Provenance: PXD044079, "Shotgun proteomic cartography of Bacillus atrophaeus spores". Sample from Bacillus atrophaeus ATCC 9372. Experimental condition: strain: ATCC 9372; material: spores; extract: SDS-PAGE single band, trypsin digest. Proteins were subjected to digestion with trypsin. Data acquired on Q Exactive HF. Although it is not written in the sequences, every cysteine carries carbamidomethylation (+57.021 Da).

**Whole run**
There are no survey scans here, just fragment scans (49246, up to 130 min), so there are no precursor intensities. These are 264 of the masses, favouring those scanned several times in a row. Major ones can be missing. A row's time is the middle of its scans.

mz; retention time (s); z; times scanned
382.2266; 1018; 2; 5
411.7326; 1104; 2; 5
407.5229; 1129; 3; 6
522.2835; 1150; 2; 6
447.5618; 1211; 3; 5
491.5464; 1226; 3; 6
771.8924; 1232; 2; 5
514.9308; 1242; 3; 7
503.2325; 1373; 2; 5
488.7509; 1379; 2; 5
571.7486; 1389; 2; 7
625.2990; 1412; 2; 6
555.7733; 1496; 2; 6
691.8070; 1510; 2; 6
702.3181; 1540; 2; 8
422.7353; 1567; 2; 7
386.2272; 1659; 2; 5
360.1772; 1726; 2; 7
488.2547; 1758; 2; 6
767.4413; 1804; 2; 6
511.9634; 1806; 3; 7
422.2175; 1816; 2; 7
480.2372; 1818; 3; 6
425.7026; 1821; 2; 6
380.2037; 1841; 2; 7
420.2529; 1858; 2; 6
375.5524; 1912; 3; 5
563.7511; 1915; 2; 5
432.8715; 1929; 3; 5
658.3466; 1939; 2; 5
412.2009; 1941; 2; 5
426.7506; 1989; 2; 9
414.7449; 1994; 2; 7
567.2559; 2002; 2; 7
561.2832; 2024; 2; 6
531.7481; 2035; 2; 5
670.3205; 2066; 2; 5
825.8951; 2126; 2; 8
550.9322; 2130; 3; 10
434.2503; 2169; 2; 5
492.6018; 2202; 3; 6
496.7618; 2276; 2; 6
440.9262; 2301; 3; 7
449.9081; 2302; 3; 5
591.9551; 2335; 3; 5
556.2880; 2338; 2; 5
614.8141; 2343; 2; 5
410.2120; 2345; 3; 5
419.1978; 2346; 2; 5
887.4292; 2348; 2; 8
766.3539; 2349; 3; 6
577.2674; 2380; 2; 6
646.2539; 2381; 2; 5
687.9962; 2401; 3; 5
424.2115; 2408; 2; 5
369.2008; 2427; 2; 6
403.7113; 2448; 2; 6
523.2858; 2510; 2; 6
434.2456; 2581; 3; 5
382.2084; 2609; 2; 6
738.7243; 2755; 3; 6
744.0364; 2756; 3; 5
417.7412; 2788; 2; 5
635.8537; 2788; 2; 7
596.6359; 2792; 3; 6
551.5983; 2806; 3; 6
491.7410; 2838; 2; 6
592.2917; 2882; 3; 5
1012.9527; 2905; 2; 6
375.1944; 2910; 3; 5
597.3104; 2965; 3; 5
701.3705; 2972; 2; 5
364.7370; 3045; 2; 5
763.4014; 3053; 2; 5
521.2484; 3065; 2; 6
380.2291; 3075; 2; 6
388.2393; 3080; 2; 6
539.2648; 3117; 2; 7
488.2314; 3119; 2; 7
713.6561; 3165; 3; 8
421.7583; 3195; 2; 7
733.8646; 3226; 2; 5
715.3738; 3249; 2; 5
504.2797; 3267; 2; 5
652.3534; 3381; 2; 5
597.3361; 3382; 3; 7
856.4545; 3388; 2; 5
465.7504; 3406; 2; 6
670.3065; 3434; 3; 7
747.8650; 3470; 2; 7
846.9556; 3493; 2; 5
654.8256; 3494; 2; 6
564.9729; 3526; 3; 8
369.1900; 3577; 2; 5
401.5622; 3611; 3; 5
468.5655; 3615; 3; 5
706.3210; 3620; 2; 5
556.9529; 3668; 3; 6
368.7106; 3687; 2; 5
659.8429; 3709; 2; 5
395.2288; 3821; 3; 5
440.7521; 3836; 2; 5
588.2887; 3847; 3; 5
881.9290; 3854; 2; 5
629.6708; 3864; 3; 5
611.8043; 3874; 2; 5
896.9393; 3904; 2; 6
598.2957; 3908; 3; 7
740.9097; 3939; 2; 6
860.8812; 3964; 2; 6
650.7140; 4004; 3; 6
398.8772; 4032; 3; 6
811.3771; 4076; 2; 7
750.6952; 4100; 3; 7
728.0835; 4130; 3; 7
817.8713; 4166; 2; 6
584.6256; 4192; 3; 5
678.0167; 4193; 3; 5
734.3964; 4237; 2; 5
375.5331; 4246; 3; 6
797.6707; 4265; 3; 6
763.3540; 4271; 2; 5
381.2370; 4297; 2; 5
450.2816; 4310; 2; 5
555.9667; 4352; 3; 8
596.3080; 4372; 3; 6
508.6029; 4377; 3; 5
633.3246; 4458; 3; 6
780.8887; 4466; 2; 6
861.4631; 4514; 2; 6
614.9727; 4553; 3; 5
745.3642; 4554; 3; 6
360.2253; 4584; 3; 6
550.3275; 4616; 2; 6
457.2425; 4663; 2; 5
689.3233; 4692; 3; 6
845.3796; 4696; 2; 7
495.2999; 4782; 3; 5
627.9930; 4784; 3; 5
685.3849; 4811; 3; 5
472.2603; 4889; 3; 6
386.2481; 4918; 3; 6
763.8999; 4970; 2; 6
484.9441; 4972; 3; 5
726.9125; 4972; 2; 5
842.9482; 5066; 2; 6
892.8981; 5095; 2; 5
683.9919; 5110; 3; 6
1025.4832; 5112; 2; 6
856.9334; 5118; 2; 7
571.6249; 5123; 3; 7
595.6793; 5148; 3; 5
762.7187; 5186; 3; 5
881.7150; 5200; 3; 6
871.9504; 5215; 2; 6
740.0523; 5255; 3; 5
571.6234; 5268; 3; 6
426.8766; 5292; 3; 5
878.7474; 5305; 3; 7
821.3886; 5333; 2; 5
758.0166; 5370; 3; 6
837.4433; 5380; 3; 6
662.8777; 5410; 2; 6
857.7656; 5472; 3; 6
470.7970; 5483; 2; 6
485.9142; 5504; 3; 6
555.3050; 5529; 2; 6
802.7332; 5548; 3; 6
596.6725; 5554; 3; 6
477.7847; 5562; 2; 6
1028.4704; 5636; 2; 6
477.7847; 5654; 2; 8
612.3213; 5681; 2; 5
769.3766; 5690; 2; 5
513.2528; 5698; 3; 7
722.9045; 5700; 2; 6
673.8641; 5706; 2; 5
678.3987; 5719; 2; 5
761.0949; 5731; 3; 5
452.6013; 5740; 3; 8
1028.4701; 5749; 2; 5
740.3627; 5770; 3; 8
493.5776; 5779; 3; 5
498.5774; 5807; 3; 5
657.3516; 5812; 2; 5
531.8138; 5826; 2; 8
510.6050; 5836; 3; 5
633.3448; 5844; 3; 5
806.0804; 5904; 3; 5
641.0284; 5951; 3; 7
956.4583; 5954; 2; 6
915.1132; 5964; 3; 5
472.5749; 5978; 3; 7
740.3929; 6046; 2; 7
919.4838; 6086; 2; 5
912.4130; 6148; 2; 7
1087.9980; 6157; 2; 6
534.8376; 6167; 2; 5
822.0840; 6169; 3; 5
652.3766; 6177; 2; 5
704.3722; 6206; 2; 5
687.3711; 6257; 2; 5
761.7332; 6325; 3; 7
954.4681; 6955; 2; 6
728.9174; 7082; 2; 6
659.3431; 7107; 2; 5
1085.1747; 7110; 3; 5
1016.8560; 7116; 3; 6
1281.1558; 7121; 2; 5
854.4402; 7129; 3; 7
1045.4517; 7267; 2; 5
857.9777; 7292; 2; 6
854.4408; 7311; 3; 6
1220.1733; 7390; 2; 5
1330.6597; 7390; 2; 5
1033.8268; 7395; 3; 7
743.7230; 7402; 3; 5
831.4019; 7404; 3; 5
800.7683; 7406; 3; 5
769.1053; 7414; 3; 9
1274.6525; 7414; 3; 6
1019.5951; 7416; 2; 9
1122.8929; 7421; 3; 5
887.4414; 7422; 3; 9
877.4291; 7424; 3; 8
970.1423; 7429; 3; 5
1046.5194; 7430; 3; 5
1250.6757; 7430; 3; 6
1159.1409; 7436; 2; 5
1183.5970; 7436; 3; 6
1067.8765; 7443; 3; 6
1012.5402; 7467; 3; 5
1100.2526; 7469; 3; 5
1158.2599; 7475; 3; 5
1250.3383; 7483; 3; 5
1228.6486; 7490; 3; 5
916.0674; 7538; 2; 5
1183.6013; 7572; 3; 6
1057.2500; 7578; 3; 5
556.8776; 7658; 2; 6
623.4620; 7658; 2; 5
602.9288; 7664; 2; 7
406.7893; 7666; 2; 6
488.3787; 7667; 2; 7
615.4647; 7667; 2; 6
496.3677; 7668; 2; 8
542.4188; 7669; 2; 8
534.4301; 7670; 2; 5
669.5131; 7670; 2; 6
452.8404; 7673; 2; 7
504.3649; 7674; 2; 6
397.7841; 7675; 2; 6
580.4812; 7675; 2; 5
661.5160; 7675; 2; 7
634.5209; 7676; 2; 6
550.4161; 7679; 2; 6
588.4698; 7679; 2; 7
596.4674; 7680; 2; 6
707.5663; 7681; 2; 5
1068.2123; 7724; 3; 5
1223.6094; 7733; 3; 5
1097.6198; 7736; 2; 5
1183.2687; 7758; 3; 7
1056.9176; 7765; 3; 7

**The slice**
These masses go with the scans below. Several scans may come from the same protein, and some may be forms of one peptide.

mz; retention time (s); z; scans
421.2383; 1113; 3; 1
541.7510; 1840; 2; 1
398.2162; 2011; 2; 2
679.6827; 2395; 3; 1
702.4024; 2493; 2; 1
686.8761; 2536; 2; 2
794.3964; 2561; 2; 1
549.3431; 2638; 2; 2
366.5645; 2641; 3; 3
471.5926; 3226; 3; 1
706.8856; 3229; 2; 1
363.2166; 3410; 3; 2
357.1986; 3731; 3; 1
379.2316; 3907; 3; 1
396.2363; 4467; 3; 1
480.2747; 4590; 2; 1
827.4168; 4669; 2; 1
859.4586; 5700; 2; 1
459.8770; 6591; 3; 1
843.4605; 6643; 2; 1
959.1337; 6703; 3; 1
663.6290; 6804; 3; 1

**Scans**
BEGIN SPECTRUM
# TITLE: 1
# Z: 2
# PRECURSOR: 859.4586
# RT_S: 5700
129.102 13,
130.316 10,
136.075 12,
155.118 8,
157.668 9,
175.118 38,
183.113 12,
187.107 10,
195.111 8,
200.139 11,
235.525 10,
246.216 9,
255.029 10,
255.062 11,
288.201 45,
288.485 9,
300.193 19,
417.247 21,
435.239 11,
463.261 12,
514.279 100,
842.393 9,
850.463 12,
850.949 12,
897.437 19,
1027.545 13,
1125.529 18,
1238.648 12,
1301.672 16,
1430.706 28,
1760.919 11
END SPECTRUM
Labelled peaks: 136.08 is immonium Y; 175.12 is y_1; 187.11 is b_2; 288.20 is y_2; 300.19 is b_3; 417.25 is y_3; 463.26 is b_4; 514.28 is y_8^2+; 850.46 is prec-H2O^2+; 850.95 is prec-NH3^2+; 897.44 is y_7-NH3; 1027.55 is y_8; 1238.65 is y_10-NH3; 1301.67 is b_11; 1430.71 is b_12
Best match: SVLYIDLPERDELR
Est. probability: 99%

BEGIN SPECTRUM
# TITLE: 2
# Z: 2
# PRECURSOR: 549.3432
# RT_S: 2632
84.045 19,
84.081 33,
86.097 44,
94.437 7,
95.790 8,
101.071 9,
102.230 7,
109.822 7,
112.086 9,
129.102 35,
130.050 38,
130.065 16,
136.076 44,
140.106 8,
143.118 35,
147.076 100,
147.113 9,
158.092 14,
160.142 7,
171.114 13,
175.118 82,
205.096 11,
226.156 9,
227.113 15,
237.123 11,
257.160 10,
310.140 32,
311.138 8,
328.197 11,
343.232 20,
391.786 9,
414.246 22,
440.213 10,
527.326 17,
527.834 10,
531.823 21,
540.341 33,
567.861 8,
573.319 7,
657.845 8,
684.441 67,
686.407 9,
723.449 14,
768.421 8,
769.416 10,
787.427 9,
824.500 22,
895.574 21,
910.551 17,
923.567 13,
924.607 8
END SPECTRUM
Labelled peaks: 86.10 is immonium L/I; 112.09 is immonium R-NH3; 143.12 is a_2; 158.09 is y_1-NH3; 171.11 is b_2; 175.12 is y_1; 257.16 is y_2-NH3; 414.25 is b_4; 540.34 is prec-H2O^2+; 684.44 is y_6; 723.45 is b_7; 824.50 is b_8; 895.57 is a_9; 910.55 is y_8-NH3; 923.57 is b_9
Best match: GLSRPIVTVR
Est. probability: 99%

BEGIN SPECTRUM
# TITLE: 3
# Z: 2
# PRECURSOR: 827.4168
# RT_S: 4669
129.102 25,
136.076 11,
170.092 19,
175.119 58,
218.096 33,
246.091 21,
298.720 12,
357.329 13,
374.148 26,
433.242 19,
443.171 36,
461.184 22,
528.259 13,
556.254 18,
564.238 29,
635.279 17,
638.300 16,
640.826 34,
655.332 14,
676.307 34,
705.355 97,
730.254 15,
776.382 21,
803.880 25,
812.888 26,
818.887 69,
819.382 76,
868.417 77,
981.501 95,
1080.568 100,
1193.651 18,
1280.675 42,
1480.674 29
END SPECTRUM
Labelled peaks: 129.10 is y_1-H2O; 136.08 is immonium Y; 218.10 is a_2; 246.09 is b_2; 374.15 is b_3; 433.24 is y_4; 443.17 is b_4-H2O; 461.18 is b_4; 556.25 is b_5-H2O; 655.33 is b_6-H2O; 705.36 is y_7; 868.42 is y_8; 981.50 is y_9; 1080.57 is y_10; 1193.65 is y_11; 1280.68 is y_12
Best match: NMQSIVLYGSQAQSK
Est. probability: 99%

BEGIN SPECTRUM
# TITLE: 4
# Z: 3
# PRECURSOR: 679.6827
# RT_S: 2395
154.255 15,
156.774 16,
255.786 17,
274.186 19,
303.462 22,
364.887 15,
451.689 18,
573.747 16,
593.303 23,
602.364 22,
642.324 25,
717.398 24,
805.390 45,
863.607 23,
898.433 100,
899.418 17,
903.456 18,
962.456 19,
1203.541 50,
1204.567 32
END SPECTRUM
Labelled peaks: 274.19 is y_2; 602.36 is y_5; 717.40 is y_6; 805.39 is y_15^2+; 898.43 is y_17^2+; 903.46 is y_8; 1203.54 is y_11
Best match: LKADGVHIGQDDADAKEVR
Est. probability: 90%

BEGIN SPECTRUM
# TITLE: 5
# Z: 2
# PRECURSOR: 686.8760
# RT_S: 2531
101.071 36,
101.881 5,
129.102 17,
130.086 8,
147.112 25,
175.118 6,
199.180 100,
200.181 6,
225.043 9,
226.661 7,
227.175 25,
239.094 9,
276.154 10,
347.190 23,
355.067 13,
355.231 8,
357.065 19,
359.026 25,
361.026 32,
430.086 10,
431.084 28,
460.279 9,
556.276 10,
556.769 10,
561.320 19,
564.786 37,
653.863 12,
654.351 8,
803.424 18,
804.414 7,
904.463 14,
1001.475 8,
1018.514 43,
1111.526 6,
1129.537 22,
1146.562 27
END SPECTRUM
Labelled peaks: 101.07 is immonium Q; 129.10 is y_1-H2O; 130.09 is y_1-NH3; 147.11 is y_1; 199.18 is a_2; 227.18 is b_2; 276.15 is y_2; 347.19 is y_3; 355.23 is b_3; 460.28 is y_4; 561.32 is y_5; 564.79 is y_10-H2O^2+; 803.42 is y_7; 904.46 is y_8; 1001.48 is y_9-NH3; 1018.51 is y_9; 1129.54 is y_10-NH3; 1146.56 is y_10
Best match: LIQNTNQTLAEK
Est. probability: 99%

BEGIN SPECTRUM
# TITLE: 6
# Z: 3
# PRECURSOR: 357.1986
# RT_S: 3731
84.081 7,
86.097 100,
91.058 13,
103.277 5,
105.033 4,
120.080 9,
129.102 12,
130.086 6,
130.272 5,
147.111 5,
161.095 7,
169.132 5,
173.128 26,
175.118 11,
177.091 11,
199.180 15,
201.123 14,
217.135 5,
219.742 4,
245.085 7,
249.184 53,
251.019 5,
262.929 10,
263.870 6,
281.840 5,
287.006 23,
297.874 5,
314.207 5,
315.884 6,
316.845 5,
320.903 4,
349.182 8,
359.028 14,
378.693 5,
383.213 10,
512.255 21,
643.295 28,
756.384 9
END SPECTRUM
Labelled peaks: 86.10 is immonium L/I; 173.13 is a_2; 175.12 is y_1; 201.12 is b_2; 314.21 is b_3; 378.69 is y_6^2+; 383.21 is y_3; 512.26 is y_4; 643.30 is y_5; 756.38 is y_6
Best match: LSLLMEAHR
Est. probability: 99%

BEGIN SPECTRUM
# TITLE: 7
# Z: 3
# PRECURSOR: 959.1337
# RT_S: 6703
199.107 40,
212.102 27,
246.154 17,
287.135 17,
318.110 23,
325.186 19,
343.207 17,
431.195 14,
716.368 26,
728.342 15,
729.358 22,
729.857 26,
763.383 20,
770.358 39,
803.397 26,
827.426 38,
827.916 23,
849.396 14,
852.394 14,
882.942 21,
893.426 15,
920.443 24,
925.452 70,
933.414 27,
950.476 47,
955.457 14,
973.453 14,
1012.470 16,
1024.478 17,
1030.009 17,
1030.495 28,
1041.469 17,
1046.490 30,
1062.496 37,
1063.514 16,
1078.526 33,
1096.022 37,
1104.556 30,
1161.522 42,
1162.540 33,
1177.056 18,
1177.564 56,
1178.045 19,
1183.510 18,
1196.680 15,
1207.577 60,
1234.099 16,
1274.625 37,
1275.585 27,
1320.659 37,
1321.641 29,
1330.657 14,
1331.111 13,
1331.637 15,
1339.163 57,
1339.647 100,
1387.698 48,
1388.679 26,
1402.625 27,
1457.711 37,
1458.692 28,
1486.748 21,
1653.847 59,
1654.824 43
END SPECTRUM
Labelled peaks: 199.11 is b_2; 325.19 is internal-PNL; 716.37 is y_6; 729.36 is y_12^2+; 729.86 is y_12^2+ isotope; 803.40 is y_7; 827.43 is y_14^2+; 882.94 is y_15-NH3^2+; 925.45 is y_23^3+; 950.48 is y_8; 1030.01 is y_17^2+; 1078.53 is y_9; 1177.06 is y_19^2+; 1207.58 is y_10; 1320.66 is y_11; 1330.66 is y_22-NH3^2+; 1339.16 is y_22^2+; 1387.70 is y_23^2+; 1457.71 is y_12; 1653.85 is y_14
Best match: TPPNLYMNYQPVHLEQFSPMEALR
Est. probability: 99%

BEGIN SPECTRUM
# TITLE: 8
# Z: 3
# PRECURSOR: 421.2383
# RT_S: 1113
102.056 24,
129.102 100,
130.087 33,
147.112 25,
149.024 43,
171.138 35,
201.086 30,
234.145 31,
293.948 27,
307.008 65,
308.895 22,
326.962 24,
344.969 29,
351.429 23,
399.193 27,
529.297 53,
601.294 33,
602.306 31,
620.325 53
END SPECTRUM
Labelled peaks: 102.06 is immonium E; 129.10 is y_1-H2O; 130.09 is y_1-NH3; 147.11 is y_1; 234.15 is y_2; 399.19 is b_4-NH3; 529.30 is b_5; 602.31 is y_5-H2O; 620.33 is y_5
Best match: KAESLIEKESK
Est. probability: 90%

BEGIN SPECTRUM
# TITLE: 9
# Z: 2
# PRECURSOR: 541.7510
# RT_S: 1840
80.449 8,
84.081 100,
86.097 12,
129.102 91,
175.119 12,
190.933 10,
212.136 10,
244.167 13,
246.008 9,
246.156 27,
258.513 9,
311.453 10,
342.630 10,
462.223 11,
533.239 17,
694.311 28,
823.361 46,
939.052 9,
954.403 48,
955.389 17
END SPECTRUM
Labelled peaks: 84.08 is immonium K-NH3; 175.12 is y_1; 246.16 is y_2; 533.24 is prec-NH3^2+; 694.31 is y_6; 823.36 is y_7; 954.40 is y_8
Best match: KMEGFDEAR
Est. probability: 99%

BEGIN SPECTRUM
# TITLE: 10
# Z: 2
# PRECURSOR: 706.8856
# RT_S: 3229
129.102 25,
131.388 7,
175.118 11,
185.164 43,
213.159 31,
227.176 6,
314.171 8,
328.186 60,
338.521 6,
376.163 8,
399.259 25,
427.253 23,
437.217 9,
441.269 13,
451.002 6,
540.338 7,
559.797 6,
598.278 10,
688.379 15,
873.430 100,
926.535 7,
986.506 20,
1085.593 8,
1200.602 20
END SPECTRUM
Labelled peaks: 129.10 is y_1-H2O; 185.16 is a_2; 213.16 is b_2; 314.17 is internal-VDV; 328.19 is b_3; 399.26 is a_4; 427.25 is b_4; 437.22 is y_7^2+; 540.34 is b_5; 598.28 is internal-PEENK; 873.43 is y_7; 986.51 is y_8; 1085.59 is y_9; 1200.60 is y_10
Best match: LVDVLPEENKEK
Est. probability: 90%

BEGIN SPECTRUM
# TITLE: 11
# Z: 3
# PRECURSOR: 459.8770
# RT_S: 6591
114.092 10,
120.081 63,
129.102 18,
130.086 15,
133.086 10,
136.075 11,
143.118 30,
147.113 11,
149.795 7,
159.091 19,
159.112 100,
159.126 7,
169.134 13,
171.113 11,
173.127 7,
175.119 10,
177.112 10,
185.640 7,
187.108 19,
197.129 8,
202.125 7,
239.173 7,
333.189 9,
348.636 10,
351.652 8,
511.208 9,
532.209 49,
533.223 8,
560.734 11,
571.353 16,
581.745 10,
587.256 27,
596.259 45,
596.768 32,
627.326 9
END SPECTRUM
Labelled peaks: 120.08 is immonium F; 129.10 is y_1-H2O; 130.09 is y_1-NH3; 143.12 is internal-VA-CO; 147.11 is y_1; 159.09 is immonium W; 159.11 is a_2; 171.11 is internal-VA; 187.11 is b_2; 511.21 is y_8^2+; 587.26 is y_10-H2O^2+; 596.26 is y_10^2+
Best match: SVAVWDFGPSFK + a calcium ion in place of two protons (+37.947 Da) (site open)
Est. probability: 40%

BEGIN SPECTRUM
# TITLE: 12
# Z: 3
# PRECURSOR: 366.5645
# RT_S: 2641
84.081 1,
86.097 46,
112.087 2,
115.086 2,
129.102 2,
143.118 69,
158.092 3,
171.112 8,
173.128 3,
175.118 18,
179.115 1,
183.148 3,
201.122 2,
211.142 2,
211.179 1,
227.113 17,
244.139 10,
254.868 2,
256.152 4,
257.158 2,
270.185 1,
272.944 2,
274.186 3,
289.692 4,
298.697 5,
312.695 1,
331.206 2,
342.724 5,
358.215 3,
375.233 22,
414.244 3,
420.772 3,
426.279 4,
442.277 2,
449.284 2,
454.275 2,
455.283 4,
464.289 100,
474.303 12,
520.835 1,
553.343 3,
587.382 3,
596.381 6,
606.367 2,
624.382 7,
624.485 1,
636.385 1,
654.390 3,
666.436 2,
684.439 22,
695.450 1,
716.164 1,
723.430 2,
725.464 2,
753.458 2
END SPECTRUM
The same neutral mass as scan 2, in a different charge state and at about the same time. Shared peaks include scan 2's b_2, b_4, y_1 and y_6.
Labelled peaks: 86.10 is immonium L/I; 112.09 is immonium R-NH3; 143.12 is a_2; 158.09 is y_1-NH3; 171.11 is b_2; 173.13 is internal-LS-CO; 175.12 is y_1; 179.12 is y_3-H2O^2+; 183.15 is internal-PI-CO; 201.12 is internal-LS; 211.14 is internal-PI; 244.14 is internal-SR; 256.15 is b_5^2+; 257.16 is y_2-NH3; 274.19 is y_2; 312.70 is b_6^2+; 342.72 is y_6^2+; 375.23 is y_3; 414.24 is b_4; 420.77 is y_7^2+; 454.28 is internal-LSRP; 455.28 is y_8-H2O^2+; 464.29 is y_8^2+; 474.30 is y_4; 520.84 is y_9^2+; 587.38 is y_5; 606.37 is b_6-H2O; 624.38 is b_6; 684.44 is y_6
Best match: GLSRPIVTVR
Est. probability: 99%

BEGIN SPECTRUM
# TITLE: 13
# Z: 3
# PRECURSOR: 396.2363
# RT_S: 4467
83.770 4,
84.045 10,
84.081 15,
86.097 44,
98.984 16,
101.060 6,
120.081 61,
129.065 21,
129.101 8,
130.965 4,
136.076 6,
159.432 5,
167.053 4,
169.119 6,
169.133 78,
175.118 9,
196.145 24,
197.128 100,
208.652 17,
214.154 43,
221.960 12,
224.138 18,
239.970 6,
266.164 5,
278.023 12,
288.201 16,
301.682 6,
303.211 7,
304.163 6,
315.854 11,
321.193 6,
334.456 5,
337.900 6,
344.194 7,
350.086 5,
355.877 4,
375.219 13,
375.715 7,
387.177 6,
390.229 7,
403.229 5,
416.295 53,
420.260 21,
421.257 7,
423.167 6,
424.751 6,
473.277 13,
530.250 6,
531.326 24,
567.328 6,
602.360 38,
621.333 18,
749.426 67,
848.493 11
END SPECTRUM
Labelled peaks: 84.05 is immonium Q-NH3; 84.08 is immonium K-NH3; 86.10 is immonium L/I; 120.08 is immonium F; 129.10 is y_1-H2O; 169.13 is internal-PV-CO; 197.13 is internal-PV; 208.65 is y_3^2+; 214.15 is a_2; 224.14 is b_2-H2O; 266.16 is y_4^2+; 301.68 is y_5^2+; 303.21 is y_2; 315.85 is y_8^3+; 321.19 is b_3-H2O; 344.19 is internal-PVF; 375.22 is y_6^2+; 390.23 is prec-H2O^3+; 416.30 is y_3; 420.26 is b_4-H2O; 424.75 is y_7^2+; 473.28 is y_8^2+; 531.33 is y_4; 567.33 is b_5-H2O; 602.36 is y_5; 749.43 is y_6; 848.49 is y_7
Best match: QIPVFADLRK
Est. probability: 99%

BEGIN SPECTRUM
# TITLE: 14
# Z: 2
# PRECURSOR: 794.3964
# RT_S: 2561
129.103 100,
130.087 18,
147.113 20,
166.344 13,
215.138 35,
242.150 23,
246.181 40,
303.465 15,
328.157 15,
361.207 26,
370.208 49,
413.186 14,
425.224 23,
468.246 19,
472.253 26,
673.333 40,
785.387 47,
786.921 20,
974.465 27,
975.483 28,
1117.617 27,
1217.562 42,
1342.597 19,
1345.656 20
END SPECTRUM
Labelled peaks: 129.10 is y_1-H2O; 130.09 is y_1-NH3; 147.11 is y_1; 215.14 is a_2; 246.18 is y_2; 361.21 is y_3; 468.25 is b_4-H2O; 673.33 is y_12^2+; 785.39 is prec-H2O^2+; 1217.56 is y_11; 1342.60 is b_12; 1345.66 is y_12
Best match: EIKDQAEENGIDVK
Est. probability: 90%

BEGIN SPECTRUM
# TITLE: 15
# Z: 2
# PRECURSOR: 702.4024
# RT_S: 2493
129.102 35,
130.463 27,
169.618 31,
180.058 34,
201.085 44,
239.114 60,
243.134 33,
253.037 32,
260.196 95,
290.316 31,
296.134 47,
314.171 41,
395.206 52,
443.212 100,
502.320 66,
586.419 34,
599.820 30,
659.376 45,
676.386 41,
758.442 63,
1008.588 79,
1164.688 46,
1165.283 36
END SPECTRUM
Labelled peaks: 239.11 is b_2; 296.13 is b_3; 395.21 is b_4; 659.38 is y_7; 758.44 is y_8; 1008.59 is y_10; 1164.69 is y_12
Best match: THGVHLVAGSVAVR as its M+1 isotope
Est. probability: 90%

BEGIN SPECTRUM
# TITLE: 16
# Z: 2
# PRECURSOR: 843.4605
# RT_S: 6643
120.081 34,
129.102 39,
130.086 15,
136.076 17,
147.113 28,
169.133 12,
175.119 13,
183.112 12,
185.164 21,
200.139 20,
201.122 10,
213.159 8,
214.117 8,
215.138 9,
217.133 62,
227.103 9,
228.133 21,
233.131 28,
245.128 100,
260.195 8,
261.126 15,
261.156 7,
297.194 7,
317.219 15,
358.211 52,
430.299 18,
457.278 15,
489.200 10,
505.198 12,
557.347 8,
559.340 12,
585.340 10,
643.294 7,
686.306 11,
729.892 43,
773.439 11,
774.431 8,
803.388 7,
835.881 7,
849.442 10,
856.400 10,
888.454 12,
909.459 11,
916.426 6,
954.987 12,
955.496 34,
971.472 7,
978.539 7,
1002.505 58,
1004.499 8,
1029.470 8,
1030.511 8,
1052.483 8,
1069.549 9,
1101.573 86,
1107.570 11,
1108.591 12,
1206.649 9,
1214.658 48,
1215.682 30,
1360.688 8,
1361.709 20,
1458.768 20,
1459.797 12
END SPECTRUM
Labelled peaks: 120.08 is immonium F; 129.10 is y_1-H2O; 130.09 is y_1-NH3; 147.11 is y_1; 200.14 is a_3; 228.13 is b_3; 317.22 is y_3; 358.21 is internal-PFI; 430.30 is y_4; 457.28 is internal-VPFI; 559.34 is y_5; 585.34 is b_6; 729.89 is y_13^2+; 773.44 is y_7; 888.45 is y_8; 1002.51 is y_9; 1101.57 is y_10; 1214.66 is y_11; 1361.71 is y_12; 1458.77 is y_13
Best match: AGVPFIVNDDVELAVK
Est. probability: 99%

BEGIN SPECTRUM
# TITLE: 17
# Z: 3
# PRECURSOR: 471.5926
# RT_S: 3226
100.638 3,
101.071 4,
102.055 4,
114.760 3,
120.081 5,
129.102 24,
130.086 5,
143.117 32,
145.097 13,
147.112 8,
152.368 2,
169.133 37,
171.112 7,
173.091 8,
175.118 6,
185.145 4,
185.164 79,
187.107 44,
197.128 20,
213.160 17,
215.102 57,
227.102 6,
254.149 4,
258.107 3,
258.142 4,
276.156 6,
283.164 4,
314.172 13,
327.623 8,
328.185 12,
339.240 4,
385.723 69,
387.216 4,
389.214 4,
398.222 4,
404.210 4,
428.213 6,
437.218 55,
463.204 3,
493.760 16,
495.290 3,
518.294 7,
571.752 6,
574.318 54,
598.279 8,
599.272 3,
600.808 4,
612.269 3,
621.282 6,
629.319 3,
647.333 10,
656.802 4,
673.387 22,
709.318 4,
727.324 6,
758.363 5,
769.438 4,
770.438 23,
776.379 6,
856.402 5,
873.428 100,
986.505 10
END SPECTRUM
Same neutral mass as scan 10, at another charge and at about the same time. The peaks in common include scan 10's b_2, b_3, y_7, y_7^2+ and y_8.
Labelled peaks: 102.06 is immonium E; 129.10 is y_1-H2O; 130.09 is y_1-NH3; 147.11 is y_1; 185.16 is a_2; 213.16 is b_2; 258.14 is y_2-H2O; 276.16 is y_2; 314.17 is internal-VDV; 328.19 is b_3; 428.21 is y_7-H2O^2+; 437.22 is y_7^2+; 493.76 is y_8^2+; 518.29 is y_4; 598.28 is internal-PEENK; 600.81 is y_10^2+; 629.32 is y_5-H2O; 647.33 is y_5; 727.32 is internal-PEENKE; 758.36 is y_6-H2O; 776.38 is y_6; 856.40 is y_7-NH3; 873.43 is y_7; 986.51 is y_8
Best match: LVDVLPEENKEK
Est. probability: 99%
Likely co-fragmented peptide: GIPVGIQEK, charge 2, m/z 470.78; its peaks: 171.11 is b_2; 404.21 is y_3; 574.32 is y_5; 673.39 is y_6; 770.44 is y_7

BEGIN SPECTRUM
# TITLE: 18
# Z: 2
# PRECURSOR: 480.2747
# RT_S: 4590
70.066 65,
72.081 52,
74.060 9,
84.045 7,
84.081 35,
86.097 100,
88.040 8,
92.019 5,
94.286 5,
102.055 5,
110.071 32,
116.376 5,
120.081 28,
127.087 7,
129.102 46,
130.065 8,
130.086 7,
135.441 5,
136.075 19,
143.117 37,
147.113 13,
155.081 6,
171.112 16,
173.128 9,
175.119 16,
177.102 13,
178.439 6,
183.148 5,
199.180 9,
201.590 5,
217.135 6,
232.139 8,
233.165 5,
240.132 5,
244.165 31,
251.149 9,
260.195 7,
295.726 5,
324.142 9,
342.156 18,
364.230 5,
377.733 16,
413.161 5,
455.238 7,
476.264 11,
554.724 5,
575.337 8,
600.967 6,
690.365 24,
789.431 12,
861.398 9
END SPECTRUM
Labelled peaks: 72.08 is immonium V; 74.06 is immonium T; 84.08 is immonium K-NH3; 86.10 is immonium L/I; 88.04 is immonium D; 129.10 is y_1-H2O; 130.09 is y_1-NH3; 143.12 is a_2; 147.11 is y_1; 171.11 is b_2; 260.20 is y_2; 476.26 is y_4; 575.34 is y_5; 690.37 is y_6; 789.43 is y_7
Best match: GLVDVDTLK
Est. probability: 99%

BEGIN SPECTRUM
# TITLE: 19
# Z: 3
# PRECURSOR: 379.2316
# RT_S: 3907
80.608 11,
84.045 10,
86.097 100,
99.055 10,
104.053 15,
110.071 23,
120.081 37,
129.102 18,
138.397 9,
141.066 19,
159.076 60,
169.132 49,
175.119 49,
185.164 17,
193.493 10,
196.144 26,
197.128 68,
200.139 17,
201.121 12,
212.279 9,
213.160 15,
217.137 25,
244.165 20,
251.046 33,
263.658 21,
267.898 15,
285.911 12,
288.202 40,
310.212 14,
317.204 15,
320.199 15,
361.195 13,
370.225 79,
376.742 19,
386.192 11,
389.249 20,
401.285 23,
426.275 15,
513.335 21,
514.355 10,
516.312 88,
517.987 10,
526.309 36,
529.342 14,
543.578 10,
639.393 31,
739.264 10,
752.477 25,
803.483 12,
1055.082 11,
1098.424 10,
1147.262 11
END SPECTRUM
Labelled peaks: 86.10 is immonium L/I; 110.07 is immonium H; 159.08 is a_2; 175.12 is y_1; 263.66 is y_4^2+; 288.20 is y_2; 310.21 is internal-PVI; 320.20 is y_5^2+; 376.74 is y_6^2+; 389.25 is y_3; 426.28 is y_7^2+; 526.31 is y_4; 639.39 is y_5; 752.48 is y_6
Best match: DAPVIIHTLR as its M+1 isotope
Est. probability: 90%

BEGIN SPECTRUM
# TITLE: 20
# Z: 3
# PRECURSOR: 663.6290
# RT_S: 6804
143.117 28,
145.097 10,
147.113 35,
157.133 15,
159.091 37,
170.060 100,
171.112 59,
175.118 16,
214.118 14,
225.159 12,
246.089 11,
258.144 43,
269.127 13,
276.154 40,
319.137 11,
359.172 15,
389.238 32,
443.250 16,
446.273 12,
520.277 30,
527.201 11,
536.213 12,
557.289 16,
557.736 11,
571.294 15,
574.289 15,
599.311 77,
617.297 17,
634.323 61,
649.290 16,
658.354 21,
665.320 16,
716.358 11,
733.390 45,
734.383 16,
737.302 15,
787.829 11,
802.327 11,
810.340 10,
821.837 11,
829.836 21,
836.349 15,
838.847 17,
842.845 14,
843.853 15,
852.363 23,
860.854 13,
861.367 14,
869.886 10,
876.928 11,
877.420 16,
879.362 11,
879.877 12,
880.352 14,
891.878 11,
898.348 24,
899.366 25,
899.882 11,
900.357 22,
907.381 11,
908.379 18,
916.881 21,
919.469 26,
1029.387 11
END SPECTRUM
Labelled peaks: nothing assigned
Best match: none found

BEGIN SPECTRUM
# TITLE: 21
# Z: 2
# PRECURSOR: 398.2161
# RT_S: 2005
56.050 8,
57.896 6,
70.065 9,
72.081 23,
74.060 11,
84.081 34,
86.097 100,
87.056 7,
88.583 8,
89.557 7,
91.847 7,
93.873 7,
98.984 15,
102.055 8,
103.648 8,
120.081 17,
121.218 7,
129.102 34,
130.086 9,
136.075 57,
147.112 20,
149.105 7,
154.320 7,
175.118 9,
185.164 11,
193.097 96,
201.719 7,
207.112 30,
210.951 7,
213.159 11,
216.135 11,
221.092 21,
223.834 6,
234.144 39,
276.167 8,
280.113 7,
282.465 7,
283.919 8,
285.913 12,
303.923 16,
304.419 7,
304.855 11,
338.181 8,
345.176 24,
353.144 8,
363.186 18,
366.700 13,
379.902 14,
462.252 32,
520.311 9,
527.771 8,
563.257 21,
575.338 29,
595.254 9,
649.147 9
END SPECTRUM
Labelled peaks: 72.08 is immonium V; 84.08 is immonium K-NH3; 86.10 is immonium L/I; 102.06 is immonium E; 129.10 is y_1-H2O; 130.09 is y_1-NH3; 136.08 is immonium Y; 147.11 is y_1; 185.16 is internal-IV-CO; 193.10 is a_2; 213.16 is internal-IV; 216.14 is y_2-H2O; 221.09 is b_2; 234.14 is y_2; 345.18 is y_3-H2O; 363.19 is y_3; 462.25 is y_4; 575.34 is y_5
Best match: GYIVESK
Est. probability: 99%

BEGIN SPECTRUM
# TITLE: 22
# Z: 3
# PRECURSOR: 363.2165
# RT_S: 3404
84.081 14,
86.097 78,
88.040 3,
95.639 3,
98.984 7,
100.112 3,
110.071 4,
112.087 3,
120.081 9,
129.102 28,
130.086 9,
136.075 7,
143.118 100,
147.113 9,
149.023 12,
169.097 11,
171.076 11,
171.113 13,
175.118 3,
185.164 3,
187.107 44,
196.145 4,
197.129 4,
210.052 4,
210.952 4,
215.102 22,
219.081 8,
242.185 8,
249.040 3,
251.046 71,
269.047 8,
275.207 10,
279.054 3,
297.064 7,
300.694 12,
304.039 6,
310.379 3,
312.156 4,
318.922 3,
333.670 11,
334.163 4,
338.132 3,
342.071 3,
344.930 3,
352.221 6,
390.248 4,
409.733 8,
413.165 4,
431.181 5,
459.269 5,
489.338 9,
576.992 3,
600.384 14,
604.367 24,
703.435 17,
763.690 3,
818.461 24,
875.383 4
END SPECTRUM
Compared with scan 18, the neutral mass is about 128.09 Da heavier. Shared peaks include that scan's b_2 and y_1. Moved by the same mass: that scan's y_4 to 604.37 (y_5 here), y_5 to 703.44 (y_6 here), y_6 to 818.46 (y_7 here).
Labelled peaks: 84.08 is immonium K-NH3; 86.10 is immonium L/I; 88.04 is immonium D; 129.10 is y_1-H2O; 130.09 is y_1-NH3; 143.12 is a_2; 147.11 is y_1; 171.11 is b_2; 187.11 is internal-VD-CO; 215.10 is internal-VD; 242.19 is a_3; 275.21 is y_2; 352.22 is y_6^2+; 409.73 is y_7^2+; 459.27 is y_8^2+; 489.34 is y_4; 604.37 is y_5; 703.44 is y_6; 818.46 is y_7
Best match: GLVDVDTLKK
Est. probability: 99%

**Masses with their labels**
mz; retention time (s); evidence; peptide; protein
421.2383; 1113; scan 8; KAESLIEKESK; Hydrolase (A0ABM5LW32)
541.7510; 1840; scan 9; KMEGFDEAR; rsfS
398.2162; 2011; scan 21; GYIVESK; Transcriptional regulator CtsR (A0ABN3ZL18)
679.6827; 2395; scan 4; LKADGVHIGQDDADAKEVR; thiE
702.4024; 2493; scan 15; THGVHLVAGSVAVR as its M+1 isotope; Hydrolase (A0ABM5LW32)
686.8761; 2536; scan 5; LIQNTNQTLAEK; Tellurite resistance protein (A0ABM5M3D6)
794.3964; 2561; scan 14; EIKDQAEENGIDVK; rsfS
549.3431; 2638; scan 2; GLSRPIVTVR; ABC transmembrane type-1 domain-containing protein (A0ABN3Z777)
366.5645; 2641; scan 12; GLSRPIVTVR; ABC transmembrane type-1 domain-containing protein (A0ABN3Z777)
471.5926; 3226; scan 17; LVDVLPEENKEK; Tellurite resistance protein (A0ABM5M3D6)
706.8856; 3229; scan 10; LVDVLPEENKEK; Tellurite resistance protein (A0ABM5M3D6)
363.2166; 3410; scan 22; GLVDVDTLKK; Tellurite resistance protein (A0ABM5M3D6)
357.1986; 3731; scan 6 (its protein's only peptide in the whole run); LSLLMEAHR; ispD (rests on one peptide)
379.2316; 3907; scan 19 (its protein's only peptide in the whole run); DAPVIIHTLR as its M+1 isotope; ispD (rests on one peptide)
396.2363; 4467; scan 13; QIPVFADLRK; Hydrolase (A0ABM5LW32)
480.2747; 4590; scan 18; GLVDVDTLK; Tellurite resistance protein (A0ABM5M3D6)
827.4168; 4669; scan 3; NMQSIVLYGSQAQSK; Tellurite resistance protein (A0ABM5M3D6)
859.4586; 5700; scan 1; SVLYIDLPERDELR; Transcriptional regulator CtsR (A0ABN3ZL18)
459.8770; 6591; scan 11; SVAVWDFGPSFK plus a calcium ion in place of two protons (+37.947 Da), site not determined (only a guess); ABC transmembrane type-1 domain-containing protein (A0ABN3Z777), if the peptide is right
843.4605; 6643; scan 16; AGVPFIVNDDVELAVK; thiE
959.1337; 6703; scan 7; TPPNLYMNYQPVHLEQFSPMEALR; Inner spore coat protein (A0ABM5LTJ9)
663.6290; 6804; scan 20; unknown; -

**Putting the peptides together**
- Scans 1 and 21: 2 peptides of Transcriptional regulator CtsR (BATR1942_19025, A0ABN3ZL18). These scans cover residues 56-62 and 127-140 of its 154 residues.
- Scans 3, 5, 10, 17, 18 and 22: 5 peptides of Tellurite resistance protein (BATR1942_18740, A0ABM5M3D6). These scans cover residues 44-55, 67-81, 260-271 and 335-344 of its 399 residues.
- Scans 4 and 16: 2 peptides of Thiamine-phosphate synthase (thiE, A0ABM5M288). These scans cover residues 72-106 of its 222 residues.
- Scans 6 and 19: 2 peptides of 2-C-methyl-D-erythritol 4-phosphate cytidylyltransferase (ispD, A0ABN3ZFB8). These scans cover residues 29-38 and 166-174 of its 232 residues.
- Scans 8, 13 and 15: 3 peptides of Hydrolase (BATR1942_04540, A0ABM5LW32). These scans cover residues 23-33, 74-87 and 247-256 of its 259 residues.
- Scans 9 and 14: 2 peptides of Ribosomal silencing factor RsfS (rsfS, A0ABM5LZ44). These scans cover residues 54-76 of its 118 residues.